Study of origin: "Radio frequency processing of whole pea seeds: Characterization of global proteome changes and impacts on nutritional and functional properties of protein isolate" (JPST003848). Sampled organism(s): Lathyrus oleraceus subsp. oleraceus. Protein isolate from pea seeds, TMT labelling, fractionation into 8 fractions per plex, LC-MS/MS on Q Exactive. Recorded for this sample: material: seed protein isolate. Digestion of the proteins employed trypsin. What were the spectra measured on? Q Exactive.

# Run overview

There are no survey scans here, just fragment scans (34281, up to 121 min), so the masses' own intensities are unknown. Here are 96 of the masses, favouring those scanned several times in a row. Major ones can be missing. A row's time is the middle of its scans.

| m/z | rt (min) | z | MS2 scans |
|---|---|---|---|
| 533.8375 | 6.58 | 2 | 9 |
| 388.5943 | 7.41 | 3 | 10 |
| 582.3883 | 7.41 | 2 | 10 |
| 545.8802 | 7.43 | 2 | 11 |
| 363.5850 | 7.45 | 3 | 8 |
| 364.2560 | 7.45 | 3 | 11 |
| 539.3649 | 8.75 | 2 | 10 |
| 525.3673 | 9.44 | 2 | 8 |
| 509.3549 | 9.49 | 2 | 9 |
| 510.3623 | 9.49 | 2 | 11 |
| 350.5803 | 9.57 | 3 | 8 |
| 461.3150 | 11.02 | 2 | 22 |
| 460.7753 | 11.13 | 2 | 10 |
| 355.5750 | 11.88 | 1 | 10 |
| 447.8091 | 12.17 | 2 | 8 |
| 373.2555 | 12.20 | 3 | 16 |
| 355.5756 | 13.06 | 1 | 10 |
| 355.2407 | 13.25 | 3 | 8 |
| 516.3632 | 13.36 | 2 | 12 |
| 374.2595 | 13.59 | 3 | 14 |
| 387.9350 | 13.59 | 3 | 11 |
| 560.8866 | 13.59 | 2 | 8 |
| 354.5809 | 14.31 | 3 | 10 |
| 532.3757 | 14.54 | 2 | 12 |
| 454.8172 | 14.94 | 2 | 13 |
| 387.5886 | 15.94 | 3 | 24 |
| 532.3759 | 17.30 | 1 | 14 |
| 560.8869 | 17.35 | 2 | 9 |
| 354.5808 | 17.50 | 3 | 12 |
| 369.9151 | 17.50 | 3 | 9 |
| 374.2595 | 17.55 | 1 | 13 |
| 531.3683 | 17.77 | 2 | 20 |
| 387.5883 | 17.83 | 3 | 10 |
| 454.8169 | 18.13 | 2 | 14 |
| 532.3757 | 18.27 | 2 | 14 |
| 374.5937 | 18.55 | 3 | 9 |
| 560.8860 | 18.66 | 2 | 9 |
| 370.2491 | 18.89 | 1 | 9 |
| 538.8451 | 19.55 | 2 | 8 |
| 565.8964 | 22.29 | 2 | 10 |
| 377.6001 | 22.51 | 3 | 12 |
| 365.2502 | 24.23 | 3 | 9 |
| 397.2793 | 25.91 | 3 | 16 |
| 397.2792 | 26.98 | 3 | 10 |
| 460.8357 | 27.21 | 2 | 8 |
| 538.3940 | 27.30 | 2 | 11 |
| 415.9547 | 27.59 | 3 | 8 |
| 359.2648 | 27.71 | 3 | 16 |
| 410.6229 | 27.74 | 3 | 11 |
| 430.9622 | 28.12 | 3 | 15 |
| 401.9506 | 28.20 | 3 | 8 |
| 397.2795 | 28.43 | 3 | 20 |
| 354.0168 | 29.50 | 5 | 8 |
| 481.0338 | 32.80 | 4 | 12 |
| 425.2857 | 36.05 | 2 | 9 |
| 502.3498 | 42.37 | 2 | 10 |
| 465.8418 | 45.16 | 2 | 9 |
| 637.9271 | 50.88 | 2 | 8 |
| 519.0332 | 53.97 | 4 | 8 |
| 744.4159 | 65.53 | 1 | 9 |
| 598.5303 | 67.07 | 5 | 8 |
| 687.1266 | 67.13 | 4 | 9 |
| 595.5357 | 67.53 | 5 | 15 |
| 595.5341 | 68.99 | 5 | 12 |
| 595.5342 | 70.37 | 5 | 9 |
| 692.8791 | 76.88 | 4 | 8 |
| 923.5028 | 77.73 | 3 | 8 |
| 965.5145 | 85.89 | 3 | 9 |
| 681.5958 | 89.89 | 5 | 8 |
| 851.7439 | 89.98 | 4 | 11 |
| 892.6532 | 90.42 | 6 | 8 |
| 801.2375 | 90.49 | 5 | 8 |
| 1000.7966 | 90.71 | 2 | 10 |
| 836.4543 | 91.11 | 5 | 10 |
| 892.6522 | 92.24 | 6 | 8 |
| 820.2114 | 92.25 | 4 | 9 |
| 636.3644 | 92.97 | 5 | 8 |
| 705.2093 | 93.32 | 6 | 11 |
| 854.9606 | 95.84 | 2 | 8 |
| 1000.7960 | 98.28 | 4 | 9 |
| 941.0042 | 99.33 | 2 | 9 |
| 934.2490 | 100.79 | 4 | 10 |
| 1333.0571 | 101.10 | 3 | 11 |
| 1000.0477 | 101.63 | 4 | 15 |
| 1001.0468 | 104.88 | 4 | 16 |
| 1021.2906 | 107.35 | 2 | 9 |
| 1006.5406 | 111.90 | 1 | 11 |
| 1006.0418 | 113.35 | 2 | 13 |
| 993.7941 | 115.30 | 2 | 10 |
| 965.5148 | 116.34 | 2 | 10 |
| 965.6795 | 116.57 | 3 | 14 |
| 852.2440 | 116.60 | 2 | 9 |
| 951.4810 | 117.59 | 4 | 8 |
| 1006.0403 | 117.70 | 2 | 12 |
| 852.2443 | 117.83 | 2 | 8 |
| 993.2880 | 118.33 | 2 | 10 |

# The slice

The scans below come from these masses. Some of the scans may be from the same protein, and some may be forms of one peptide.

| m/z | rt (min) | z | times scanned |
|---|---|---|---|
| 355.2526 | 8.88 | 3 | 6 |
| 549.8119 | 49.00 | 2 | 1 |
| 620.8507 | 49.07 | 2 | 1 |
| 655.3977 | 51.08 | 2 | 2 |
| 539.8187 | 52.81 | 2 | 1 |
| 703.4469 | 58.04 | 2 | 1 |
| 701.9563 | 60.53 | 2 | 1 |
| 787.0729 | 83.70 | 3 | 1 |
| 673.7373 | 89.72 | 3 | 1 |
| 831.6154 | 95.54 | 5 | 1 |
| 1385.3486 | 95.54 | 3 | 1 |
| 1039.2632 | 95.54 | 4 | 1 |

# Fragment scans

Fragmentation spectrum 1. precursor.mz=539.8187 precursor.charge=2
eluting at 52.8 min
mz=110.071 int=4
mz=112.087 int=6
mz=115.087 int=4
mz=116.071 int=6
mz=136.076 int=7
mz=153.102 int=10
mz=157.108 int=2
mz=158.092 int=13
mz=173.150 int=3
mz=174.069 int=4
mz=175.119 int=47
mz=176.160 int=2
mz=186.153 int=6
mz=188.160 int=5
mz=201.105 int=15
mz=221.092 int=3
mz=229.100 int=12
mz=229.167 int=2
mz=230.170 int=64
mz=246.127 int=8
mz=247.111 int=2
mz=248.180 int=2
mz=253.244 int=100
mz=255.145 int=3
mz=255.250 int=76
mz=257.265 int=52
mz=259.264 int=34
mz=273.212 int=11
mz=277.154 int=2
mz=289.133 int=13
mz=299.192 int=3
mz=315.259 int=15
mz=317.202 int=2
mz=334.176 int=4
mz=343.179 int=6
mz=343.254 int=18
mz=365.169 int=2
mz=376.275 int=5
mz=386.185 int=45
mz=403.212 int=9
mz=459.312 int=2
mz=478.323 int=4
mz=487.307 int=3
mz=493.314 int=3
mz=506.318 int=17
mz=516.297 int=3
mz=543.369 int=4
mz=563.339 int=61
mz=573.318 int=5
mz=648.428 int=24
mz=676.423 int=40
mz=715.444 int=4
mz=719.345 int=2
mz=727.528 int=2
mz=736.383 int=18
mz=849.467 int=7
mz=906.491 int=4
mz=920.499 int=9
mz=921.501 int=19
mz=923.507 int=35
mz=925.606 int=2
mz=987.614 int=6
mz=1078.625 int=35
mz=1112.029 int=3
What it could be:
* [+229.1629]-LYGLPMR (98%)
Protein: argininosuccinate synthase (KIW84_042023, A0A9D4XBQ5)
Peak assignments:
230.170,tag ion
563.339,b3
175.119,y1
386.185,y3-NH3
676.423,b4
1078.625,precursor
648.428,a4
343.254,b1
736.383,y6
506.318,b2
315.259,a1
158.092,y1-NH3
289.133,y2-NH3
403.212,y3
136.076,immonium Y
112.087,immonium R-NH3
573.318,y5
478.323,a2
334.176,YGL internal
516.297,y4
157.108,y1-H2O

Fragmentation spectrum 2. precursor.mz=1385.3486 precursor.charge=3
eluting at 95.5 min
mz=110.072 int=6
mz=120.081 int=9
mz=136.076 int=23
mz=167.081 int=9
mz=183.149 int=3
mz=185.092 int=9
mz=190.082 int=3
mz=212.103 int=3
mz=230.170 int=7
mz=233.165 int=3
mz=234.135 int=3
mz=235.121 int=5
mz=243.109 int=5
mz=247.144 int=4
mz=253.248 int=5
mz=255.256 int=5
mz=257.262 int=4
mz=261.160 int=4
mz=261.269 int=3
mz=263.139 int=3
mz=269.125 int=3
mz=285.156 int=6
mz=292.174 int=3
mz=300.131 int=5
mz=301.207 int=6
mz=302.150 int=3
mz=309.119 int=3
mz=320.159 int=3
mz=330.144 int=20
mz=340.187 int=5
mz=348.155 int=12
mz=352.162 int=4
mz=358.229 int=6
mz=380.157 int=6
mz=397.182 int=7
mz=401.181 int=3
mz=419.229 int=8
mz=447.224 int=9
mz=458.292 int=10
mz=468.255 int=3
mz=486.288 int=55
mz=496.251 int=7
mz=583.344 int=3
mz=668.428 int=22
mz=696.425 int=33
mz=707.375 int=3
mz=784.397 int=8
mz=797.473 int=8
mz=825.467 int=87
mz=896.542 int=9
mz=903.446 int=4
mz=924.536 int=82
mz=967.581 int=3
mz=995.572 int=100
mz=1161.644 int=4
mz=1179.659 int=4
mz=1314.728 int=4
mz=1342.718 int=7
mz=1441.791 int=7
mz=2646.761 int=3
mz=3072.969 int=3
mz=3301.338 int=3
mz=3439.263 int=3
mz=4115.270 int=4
What it could be:
* [+229.1629]-AGQPIEVAPSYVFLASNQC[+45.9877]SSYFTGQVLHPNGGAVVNG (90%)
Protein: Glucose and ribitol dehydrogenase (KIW84_064039, A0A9D5A5M3)
Peak assignments:
995.572,b8
825.467,b6
924.536,b7
486.288,b3
696.425,b5
136.076,immonium Y
668.428,a5
330.144,PSY-H2O internal
348.155,PSY internal
458.292,a3
167.081,PS-H2O internal
896.542,a7
120.081,immonium F
447.224,PSYV internal
185.092,PS internal
797.473,a6
784.397,y9
419.229,FLAS internal
1342.718,b11
397.182,PNGGA internal
496.251,PNGGAV internal
230.170,tag ion
1441.791,b12
301.207,b1
110.072,immonium H
285.156,GQV internal
358.229,b2
235.121,HP internal
340.187,PIE internal
243.109,NQ internal
300.131,NGGA internal
1179.659,b10
1161.644,b10-H2O
261.160,FL internal
1314.728,a11
247.144,VF internal
190.082,y2
269.125,PNG internal
233.165,FL-CO internal
967.581,a8
583.344,b4
263.139,YV internal
707.375,PSYVFL internal
401.181,ASNQ internal
212.103,PN internal

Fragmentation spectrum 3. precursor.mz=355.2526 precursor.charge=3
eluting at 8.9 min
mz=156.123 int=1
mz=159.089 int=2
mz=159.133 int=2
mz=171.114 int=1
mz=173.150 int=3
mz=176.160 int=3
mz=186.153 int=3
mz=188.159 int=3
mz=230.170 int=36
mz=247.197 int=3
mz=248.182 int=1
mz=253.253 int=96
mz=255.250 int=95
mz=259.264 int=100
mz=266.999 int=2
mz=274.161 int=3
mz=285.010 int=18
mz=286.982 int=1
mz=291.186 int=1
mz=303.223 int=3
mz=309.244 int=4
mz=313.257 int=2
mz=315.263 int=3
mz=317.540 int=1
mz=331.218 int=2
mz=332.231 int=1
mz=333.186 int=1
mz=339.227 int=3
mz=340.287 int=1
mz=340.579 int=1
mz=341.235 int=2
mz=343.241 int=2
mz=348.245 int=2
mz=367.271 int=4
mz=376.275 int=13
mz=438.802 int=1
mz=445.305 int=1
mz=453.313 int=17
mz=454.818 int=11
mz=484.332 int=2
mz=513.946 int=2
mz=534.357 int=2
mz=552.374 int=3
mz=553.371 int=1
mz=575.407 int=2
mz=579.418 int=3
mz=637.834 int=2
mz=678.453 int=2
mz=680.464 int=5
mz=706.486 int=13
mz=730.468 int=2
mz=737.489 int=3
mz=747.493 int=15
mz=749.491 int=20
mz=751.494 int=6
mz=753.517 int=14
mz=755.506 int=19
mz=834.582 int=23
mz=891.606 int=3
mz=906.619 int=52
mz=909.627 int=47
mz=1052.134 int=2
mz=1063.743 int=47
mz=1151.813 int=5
What it could be: no confident match

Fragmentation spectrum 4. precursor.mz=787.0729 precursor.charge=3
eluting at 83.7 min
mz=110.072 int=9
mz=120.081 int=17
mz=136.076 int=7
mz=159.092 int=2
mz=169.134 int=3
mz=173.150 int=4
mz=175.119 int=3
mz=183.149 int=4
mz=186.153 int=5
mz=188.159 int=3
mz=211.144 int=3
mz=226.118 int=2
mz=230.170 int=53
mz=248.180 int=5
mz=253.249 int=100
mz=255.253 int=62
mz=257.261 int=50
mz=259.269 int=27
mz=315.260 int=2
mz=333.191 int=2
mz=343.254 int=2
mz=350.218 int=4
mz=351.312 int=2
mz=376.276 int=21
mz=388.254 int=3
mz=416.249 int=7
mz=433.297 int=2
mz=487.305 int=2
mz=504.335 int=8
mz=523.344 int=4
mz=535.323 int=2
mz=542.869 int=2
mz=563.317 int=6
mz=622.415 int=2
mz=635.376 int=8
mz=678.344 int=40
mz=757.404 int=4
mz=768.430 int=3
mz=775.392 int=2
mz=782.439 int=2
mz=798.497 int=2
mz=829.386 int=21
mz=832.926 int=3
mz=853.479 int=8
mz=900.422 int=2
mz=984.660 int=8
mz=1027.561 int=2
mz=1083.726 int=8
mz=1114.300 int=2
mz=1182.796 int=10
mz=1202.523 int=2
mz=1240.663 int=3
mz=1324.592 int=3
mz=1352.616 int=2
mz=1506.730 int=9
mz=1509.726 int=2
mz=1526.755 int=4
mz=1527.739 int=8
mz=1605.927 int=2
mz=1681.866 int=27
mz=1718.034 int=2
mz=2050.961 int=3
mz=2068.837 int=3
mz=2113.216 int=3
What it could be:
* [+229.1629]-WFDPLRESMDAFMQK[+229.1629] (99%)
Protein: argininosuccinate synthase (KIW84_042023, A0A9D4XBQ5)
Peak assignments:
230.170,tag ion
678.344,b3
1681.866,y12
376.276,y1
120.081,immonium F
1506.730,b10
635.376,y3
853.479,y5
504.335,y2
416.249,b1
563.317,b2
388.254,a1
832.926,y12-NH3++
782.439,y4
487.305,y2-NH3
535.323,a2
159.092,immonium W
775.392,b4
1027.561,b6-NH3

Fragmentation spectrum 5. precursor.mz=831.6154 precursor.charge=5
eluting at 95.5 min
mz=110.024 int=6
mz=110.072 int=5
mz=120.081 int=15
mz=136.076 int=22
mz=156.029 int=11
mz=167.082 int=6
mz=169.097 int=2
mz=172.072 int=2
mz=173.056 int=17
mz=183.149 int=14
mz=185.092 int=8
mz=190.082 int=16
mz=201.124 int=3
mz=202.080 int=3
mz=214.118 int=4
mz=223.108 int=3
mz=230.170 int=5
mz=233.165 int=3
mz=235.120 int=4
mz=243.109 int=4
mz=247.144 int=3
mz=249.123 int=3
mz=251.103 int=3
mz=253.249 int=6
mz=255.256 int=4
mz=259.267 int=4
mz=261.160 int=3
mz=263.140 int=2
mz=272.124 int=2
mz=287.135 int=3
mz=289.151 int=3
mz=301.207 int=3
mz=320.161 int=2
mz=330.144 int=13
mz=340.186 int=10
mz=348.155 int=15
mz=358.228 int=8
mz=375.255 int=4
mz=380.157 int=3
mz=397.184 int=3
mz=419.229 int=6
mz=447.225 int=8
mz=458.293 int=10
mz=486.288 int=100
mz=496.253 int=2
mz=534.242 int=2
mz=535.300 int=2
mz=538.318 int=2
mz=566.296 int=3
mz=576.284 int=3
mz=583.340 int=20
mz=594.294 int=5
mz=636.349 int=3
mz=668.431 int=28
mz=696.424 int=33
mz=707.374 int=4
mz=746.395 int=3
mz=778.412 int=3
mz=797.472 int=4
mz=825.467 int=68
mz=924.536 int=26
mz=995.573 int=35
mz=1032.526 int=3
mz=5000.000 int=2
Same neutral mass as scan 2, in a different charge state and at about the same time. The peaks in common include that scan's b2, b3, b4, b5, b6, b7, b8 and y2.
What it could be:
* [+229.1629]-AGQPIEVAPSYVFLASNQC[+45.9877]SSYFTGQVLHPNGGAVVNG (90%)
Protein: Glucose and ribitol dehydrogenase (KIW84_064039, A0A9D5A5M3)
Peak assignments:
486.288,b3
825.467,b6
995.573,b8
696.424,b5
668.431,a5
924.536,b7
136.076,immonium Y
583.340,b4
173.056,y2-NH3
190.082,y2
348.155,PSY internal
120.081,immonium F
330.144,PSY-H2O internal
458.293,a3
340.186,PIE internal
447.225,PSYV internal
185.092,PS internal
358.228,b2
167.082,PS-H2O internal
419.229,FLAS internal
110.072,immonium H
594.294,PSYVF internal
230.170,tag ion
214.118,VN internal
707.374,PSYVFL internal
797.472,a6
243.109,NQ internal
235.120,HP internal
289.151,y3
251.103,SY internal
397.184,PNGGA internal
287.135,TGQ internal
261.160,FL internal
233.165,FL-CO internal
301.207,b1
223.108,SY-CO internal
247.144,VF internal
249.123,FT internal
172.072,y2-H2O
263.140,YV internal
496.253,PNGGAV internal
272.124,y3-NH3
169.097,AP internal

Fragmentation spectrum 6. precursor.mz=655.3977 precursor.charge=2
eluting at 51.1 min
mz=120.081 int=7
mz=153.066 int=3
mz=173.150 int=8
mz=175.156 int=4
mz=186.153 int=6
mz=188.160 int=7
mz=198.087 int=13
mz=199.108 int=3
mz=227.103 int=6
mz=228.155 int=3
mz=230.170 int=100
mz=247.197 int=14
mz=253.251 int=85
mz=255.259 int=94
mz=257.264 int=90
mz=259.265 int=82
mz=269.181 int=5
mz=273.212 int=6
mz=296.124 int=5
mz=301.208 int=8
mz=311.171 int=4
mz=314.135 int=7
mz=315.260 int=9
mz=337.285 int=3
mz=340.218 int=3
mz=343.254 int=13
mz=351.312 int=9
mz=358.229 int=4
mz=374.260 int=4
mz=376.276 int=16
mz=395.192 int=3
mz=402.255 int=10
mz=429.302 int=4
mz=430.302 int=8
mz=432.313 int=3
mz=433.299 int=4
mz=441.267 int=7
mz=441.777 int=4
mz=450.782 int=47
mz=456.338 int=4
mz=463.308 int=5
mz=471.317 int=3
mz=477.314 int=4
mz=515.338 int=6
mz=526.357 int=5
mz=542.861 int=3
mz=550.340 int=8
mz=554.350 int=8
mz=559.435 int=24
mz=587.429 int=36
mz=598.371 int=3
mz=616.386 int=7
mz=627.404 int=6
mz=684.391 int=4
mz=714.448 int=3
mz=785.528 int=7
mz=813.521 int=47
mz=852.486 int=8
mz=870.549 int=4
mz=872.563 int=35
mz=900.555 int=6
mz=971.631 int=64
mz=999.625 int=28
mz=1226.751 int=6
What it could be: no reliable match

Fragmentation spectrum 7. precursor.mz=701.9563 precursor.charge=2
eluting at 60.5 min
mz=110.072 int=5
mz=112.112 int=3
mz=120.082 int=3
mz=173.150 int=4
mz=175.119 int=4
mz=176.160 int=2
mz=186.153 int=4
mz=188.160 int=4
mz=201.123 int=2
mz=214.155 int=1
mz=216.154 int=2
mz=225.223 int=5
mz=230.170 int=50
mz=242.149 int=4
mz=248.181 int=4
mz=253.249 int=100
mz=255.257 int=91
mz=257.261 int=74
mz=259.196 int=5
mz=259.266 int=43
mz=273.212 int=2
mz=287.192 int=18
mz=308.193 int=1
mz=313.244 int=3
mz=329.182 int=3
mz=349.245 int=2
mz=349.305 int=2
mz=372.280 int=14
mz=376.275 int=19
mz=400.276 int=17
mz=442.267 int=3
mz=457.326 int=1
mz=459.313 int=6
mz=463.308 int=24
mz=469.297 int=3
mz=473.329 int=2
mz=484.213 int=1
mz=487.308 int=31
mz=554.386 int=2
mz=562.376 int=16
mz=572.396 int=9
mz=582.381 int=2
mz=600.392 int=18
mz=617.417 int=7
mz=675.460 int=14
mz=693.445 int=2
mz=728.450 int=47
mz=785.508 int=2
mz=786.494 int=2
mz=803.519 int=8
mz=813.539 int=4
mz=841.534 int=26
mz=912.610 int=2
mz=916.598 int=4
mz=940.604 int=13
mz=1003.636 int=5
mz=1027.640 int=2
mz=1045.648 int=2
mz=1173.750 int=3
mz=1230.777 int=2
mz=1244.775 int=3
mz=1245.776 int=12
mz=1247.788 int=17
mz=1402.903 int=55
What it could be:
* [+229.1629]-GLSLQLVSK[+229.1629] (99%)
Protein: Glucose and ribitol dehydrogenase (KIW84_064039, A0A9D5A5M3)
Peak assignments:
1402.903,precursor
230.170,tag ion
728.450,b5
487.308,b3
841.534,b6
463.308,y2
376.275,y1
287.192,b1
600.392,b4
400.276,b2
562.376,y3
675.460,y4
372.280,a2
940.604,b7
572.396,a4
803.519,y5
459.313,a3
1003.636,y7
259.196,a1
813.539,a6
916.598,y6
329.182,SLQ internal
442.267,LSLQ internal
469.297,b3-H2O
582.381,b4-H2O
693.445,precursor-NH3++
1027.640,b8
912.610,a7
785.508,y5-H2O
786.494,y5-NH3

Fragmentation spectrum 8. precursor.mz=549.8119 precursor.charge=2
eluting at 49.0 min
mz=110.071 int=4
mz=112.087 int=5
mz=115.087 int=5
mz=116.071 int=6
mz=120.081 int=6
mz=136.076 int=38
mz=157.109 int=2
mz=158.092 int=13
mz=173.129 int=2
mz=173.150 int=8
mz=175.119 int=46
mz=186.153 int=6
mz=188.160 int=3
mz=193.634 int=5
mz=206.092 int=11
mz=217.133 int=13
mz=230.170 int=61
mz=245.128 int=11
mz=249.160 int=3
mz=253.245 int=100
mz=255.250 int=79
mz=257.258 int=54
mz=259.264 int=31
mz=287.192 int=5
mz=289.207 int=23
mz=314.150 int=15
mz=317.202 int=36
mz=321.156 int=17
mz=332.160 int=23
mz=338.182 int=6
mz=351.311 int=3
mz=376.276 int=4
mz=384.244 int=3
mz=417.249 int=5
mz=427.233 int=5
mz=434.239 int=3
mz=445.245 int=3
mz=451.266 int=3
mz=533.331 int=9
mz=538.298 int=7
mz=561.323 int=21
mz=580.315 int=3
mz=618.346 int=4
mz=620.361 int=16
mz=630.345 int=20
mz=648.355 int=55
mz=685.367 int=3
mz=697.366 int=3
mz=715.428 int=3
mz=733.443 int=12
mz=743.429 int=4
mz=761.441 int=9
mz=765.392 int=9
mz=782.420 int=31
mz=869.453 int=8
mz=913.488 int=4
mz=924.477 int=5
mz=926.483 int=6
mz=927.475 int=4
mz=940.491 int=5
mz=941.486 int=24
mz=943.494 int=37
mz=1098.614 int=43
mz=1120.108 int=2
What it could be:
* [+229.1629]-SPFSLYR (99%)
Protein: argininosuccinate synthase (KIW84_042023, A0A9D4XBQ5)
Peak assignments:
230.170,tag ion
648.355,b4
175.119,y1
1098.614,precursor
136.076,immonium Y
317.202,b1
782.420,y6
289.207,a1
332.160,PFS internal
561.323,b3
630.345,b4-H2O
321.156,y2-NH3
620.361,a4
314.150,PFS-H2O internal
158.092,y1-NH3
733.443,a5
765.392,y6-NH3
761.441,b5
533.331,a3
538.298,y4
120.081,immonium F
338.182,y2
112.087,immonium R-NH3
743.429,b5-H2O
445.245,PFSL internal
685.367,y5
451.266,y3
434.239,y3-NH3
157.109,y1-H2O

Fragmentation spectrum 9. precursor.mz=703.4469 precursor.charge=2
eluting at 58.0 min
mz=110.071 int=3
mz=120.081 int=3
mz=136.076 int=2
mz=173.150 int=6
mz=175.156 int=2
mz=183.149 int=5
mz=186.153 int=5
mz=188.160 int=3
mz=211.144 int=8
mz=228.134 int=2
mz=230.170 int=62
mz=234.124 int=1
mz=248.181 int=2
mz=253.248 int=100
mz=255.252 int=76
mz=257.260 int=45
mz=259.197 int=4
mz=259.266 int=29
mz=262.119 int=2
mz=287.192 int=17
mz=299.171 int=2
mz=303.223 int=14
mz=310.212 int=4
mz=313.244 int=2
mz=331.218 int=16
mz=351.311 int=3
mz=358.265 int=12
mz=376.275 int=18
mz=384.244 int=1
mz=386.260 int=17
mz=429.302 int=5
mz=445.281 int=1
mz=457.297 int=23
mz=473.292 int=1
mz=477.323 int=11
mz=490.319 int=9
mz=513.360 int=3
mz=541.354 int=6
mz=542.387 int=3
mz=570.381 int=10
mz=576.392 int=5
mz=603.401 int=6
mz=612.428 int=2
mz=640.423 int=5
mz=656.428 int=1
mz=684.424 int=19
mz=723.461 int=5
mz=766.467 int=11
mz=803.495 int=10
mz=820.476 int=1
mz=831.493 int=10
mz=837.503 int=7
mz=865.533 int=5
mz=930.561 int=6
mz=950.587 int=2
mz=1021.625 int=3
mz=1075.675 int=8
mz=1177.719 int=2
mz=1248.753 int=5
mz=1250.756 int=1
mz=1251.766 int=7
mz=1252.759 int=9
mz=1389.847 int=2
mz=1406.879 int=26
What it could be:
* [+229.1629]-TPLVYLNK[+229.1629] (99%)
Protein: Cysteine synthase (KIW84_046431, A0A9D5AYL8)
Peak assignments:
230.170,tag ion
376.275,y1
331.218,b1
303.223,a1
358.265,y1-H2O
766.467,y4
490.319,y2
1075.675,y7
541.354,b3
603.401,y3
640.423,b4
865.533,y5
513.360,a3
612.428,a4
136.076,immonium Y
473.292,y2-NH3
Probable co-eluting peptide: [+229.1629]-GVAINFVTK[+229.1629] [z=2] - b2 386.260, b3 457.297, y2 477.323, b4 570.381, y3 576.392, b5 684.424, y4 723.461, b6 831.493, y5 837.503, b7 930.561, y6 950.587, y7 1021.625

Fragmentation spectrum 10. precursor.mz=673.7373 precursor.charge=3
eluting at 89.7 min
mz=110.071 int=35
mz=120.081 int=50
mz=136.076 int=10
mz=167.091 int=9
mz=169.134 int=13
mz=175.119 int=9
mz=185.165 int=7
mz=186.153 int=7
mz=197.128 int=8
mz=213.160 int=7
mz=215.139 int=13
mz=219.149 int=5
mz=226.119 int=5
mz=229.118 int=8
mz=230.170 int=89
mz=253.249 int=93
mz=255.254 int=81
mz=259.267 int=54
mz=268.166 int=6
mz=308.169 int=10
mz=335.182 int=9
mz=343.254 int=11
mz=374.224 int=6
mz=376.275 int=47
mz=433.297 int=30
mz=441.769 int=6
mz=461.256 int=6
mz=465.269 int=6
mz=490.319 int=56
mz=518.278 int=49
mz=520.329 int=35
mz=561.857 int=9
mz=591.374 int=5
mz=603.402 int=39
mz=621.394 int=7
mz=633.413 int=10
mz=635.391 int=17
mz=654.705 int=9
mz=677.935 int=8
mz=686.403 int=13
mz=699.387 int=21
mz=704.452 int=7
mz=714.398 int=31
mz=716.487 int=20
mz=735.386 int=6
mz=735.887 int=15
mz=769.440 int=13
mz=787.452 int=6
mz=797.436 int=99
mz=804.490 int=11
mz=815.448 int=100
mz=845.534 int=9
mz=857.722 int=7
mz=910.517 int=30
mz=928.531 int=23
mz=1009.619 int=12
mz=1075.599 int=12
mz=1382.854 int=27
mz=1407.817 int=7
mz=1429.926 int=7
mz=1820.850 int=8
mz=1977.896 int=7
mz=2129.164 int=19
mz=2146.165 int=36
What it could be:
* [+229.1629]-GSSGPVTLFVEILNK[+229.1629] (99%)
Protein: Vacuolar protein sorting-associated protein 35 (KIW84_060064, A0A9D5A276)
Peak assignments:
815.448,b7
797.436,b7-H2O
230.170,tag ion
490.319,y2
120.081,immonium F
518.278,b4
376.275,y1
603.402,y3
714.398,b6
910.517,b8-H2O
928.531,b8
716.487,y4
169.134,PV-CO internal
686.403,a6
215.139,TL internal
1075.599,b9
845.534,y5
197.128,PV internal
229.118,VE internal
787.452,a7
374.224,b2
461.256,b3

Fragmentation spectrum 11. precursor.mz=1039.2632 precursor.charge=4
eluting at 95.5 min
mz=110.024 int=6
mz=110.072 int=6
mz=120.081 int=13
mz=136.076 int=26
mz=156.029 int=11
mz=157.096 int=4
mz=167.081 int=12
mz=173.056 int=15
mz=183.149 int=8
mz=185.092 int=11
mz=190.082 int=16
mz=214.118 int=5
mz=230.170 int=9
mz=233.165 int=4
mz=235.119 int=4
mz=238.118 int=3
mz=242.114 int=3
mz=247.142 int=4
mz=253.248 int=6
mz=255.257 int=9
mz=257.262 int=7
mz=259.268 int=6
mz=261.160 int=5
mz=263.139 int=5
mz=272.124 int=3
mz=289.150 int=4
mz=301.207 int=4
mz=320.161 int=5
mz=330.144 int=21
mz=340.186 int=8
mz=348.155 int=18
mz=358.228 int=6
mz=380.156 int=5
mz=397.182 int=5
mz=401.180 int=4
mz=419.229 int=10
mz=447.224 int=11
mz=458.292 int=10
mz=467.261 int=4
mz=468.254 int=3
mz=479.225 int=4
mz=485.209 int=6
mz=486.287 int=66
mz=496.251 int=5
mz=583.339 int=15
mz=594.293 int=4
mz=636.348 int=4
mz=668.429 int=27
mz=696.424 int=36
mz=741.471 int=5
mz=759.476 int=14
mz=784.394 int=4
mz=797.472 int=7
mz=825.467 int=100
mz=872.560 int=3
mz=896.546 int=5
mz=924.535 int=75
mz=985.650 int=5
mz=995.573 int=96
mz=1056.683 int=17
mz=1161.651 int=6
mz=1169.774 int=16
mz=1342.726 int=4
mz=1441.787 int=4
The same neutral mass as scan 2, in a different charge state and at about the same time. The peaks in common include that scan's b5, b6, b7, b8, b11, b12, y2 and y9.
What it could be:
* [+229.1629]-AGQPIEVAPSYVFLASNQC[+45.9877]SSYFTGQVLHPNGGAVVNG (90%)
Protein: Glucose and ribitol dehydrogenase (KIW84_064039, A0A9D5A5M3)
Peak assignments:
825.467,b6
995.573,b8
924.535,b7
486.287,b3
696.424,b5
668.429,a5
136.076,immonium Y
330.144,PSY-H2O internal
348.155,PSY internal
190.082,y2
583.339,b4
173.056,y2-NH3
120.081,immonium F
167.081,PS-H2O internal
447.224,PSYV internal
185.092,PS internal
458.292,a3
419.229,FLAS internal
230.170,tag ion
340.186,PIE internal
797.472,a6
358.228,b2
110.072,immonium H
1161.651,b10-H2O
397.182,PNGGA internal
214.118,VN internal
261.160,FL internal
896.546,a7
263.139,YV internal
496.251,PNGGAV internal
1441.787,b12
247.142,VF internal
233.165,FL-CO internal
401.180,ASNQ internal
235.119,HP internal
157.096,PS-CO internal
1342.726,b11
784.394,y9
301.207,b1
594.293,PSYVF internal
289.150,y3
272.124,y3-NH3

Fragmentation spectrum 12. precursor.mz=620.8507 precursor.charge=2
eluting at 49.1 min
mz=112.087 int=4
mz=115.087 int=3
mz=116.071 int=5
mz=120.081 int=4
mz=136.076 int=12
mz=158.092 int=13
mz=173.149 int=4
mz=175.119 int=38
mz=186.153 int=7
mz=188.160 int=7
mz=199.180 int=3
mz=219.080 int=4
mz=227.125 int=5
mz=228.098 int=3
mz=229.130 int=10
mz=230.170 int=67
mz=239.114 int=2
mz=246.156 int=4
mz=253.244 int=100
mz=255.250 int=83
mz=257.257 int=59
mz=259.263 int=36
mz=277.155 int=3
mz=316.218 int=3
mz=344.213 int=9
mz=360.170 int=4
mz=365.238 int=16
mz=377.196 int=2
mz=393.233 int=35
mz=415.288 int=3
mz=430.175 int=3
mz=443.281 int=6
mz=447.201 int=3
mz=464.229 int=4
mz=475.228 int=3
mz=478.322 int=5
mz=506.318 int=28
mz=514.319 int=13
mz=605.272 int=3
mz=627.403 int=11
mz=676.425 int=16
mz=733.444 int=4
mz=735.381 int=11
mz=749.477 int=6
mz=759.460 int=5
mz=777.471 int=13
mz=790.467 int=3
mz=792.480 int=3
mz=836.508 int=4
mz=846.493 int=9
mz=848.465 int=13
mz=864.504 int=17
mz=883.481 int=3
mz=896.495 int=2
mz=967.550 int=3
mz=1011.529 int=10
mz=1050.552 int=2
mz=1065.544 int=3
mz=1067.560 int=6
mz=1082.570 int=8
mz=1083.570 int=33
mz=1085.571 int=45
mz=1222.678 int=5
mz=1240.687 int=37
What it could be:
* [+229.1629]-YLLGTSMAR (99%)
Protein: argininosuccinate synthase (KIW84_042023, A0A9D4XBQ5)
Peak assignments:
230.170,tag ion
175.119,y1
1240.687,precursor
393.233,b1
506.318,b2
864.504,b6
365.238,a1
676.425,b4
158.092,y1-NH3
848.465,y8
777.471,b5
136.076,immonium Y
735.381,y7
229.130,y2-NH3
846.493,b6-H2O
749.477,a5
478.322,a2
759.460,b5-H2O
112.087,immonium R-NH3
464.229,y4
360.170,y3-NH3
246.156,y2
836.508,a6
447.201,y4-NH3
605.272,y6-NH3
377.196,y3

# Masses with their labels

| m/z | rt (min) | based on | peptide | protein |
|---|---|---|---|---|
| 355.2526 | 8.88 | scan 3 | unassigned | - |
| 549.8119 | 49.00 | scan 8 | [+229.1629]-SPFSLYR | argininosuccinate synthase (A0A9D4XBQ5) |
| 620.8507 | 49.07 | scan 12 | [+229.1629]-YLLGTSMAR | argininosuccinate synthase (A0A9D4XBQ5) |
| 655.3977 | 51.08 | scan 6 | unassigned | - |
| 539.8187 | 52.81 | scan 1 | [+229.1629]-LYGLPMR | argininosuccinate synthase (A0A9D4XBQ5) |
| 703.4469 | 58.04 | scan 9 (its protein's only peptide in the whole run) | [+229.1629]-TPLVYLNK[+229.1629] | Cysteine synthase (A0A9D5AYL8) (rests on one peptide) |
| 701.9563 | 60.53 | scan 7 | [+229.1629]-GLSLQLVSK[+229.1629] | Glucose and ribitol dehydrogenase (A0A9D5A5M3) |
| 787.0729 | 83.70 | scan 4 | [+229.1629]-WFDPLRESMDAFMQK[+229.1629] | argininosuccinate synthase (A0A9D4XBQ5) |
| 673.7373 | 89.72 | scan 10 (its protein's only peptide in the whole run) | [+229.1629]-GSSGPVTLFVEILNK[+229.1629] | Vacuolar protein sorting-associated protein 35 (A0A9D5A276) (rests on one peptide) |
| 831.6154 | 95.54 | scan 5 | [+229.1629]-AGQPIEVAPSYVFLASNQC[+45.9877]SSYFTGQVLHPNGGAVVNG | Glucose and ribitol dehydrogenase (A0A9D5A5M3) |
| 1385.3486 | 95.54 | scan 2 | [+229.1629]-AGQPIEVAPSYVFLASNQC[+45.9877]SSYFTGQVLHPNGGAVVNG | Glucose and ribitol dehydrogenase (A0A9D5A5M3) |
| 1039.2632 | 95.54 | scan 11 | [+229.1629]-AGQPIEVAPSYVFLASNQC[+45.9877]SSYFTGQVLHPNGGAVVNG | Glucose and ribitol dehydrogenase (A0A9D5A5M3) |

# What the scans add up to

- Scans 1, 4, 8 and 12: 4 peptides of argininosuccinate synthase (KIW84_042023, A0A9D4XBQ5). These scans cover residues 165-173, 395-409, 434-440 and 463-469 of its 478 residues.
- Scans 2, 5, 7 and 11: 2 peptides of Glucose and ribitol dehydrogenase (KIW84_064039, A0A9D5A5M3). These scans cover residues 314-322 and 360-397 of its 397 residues.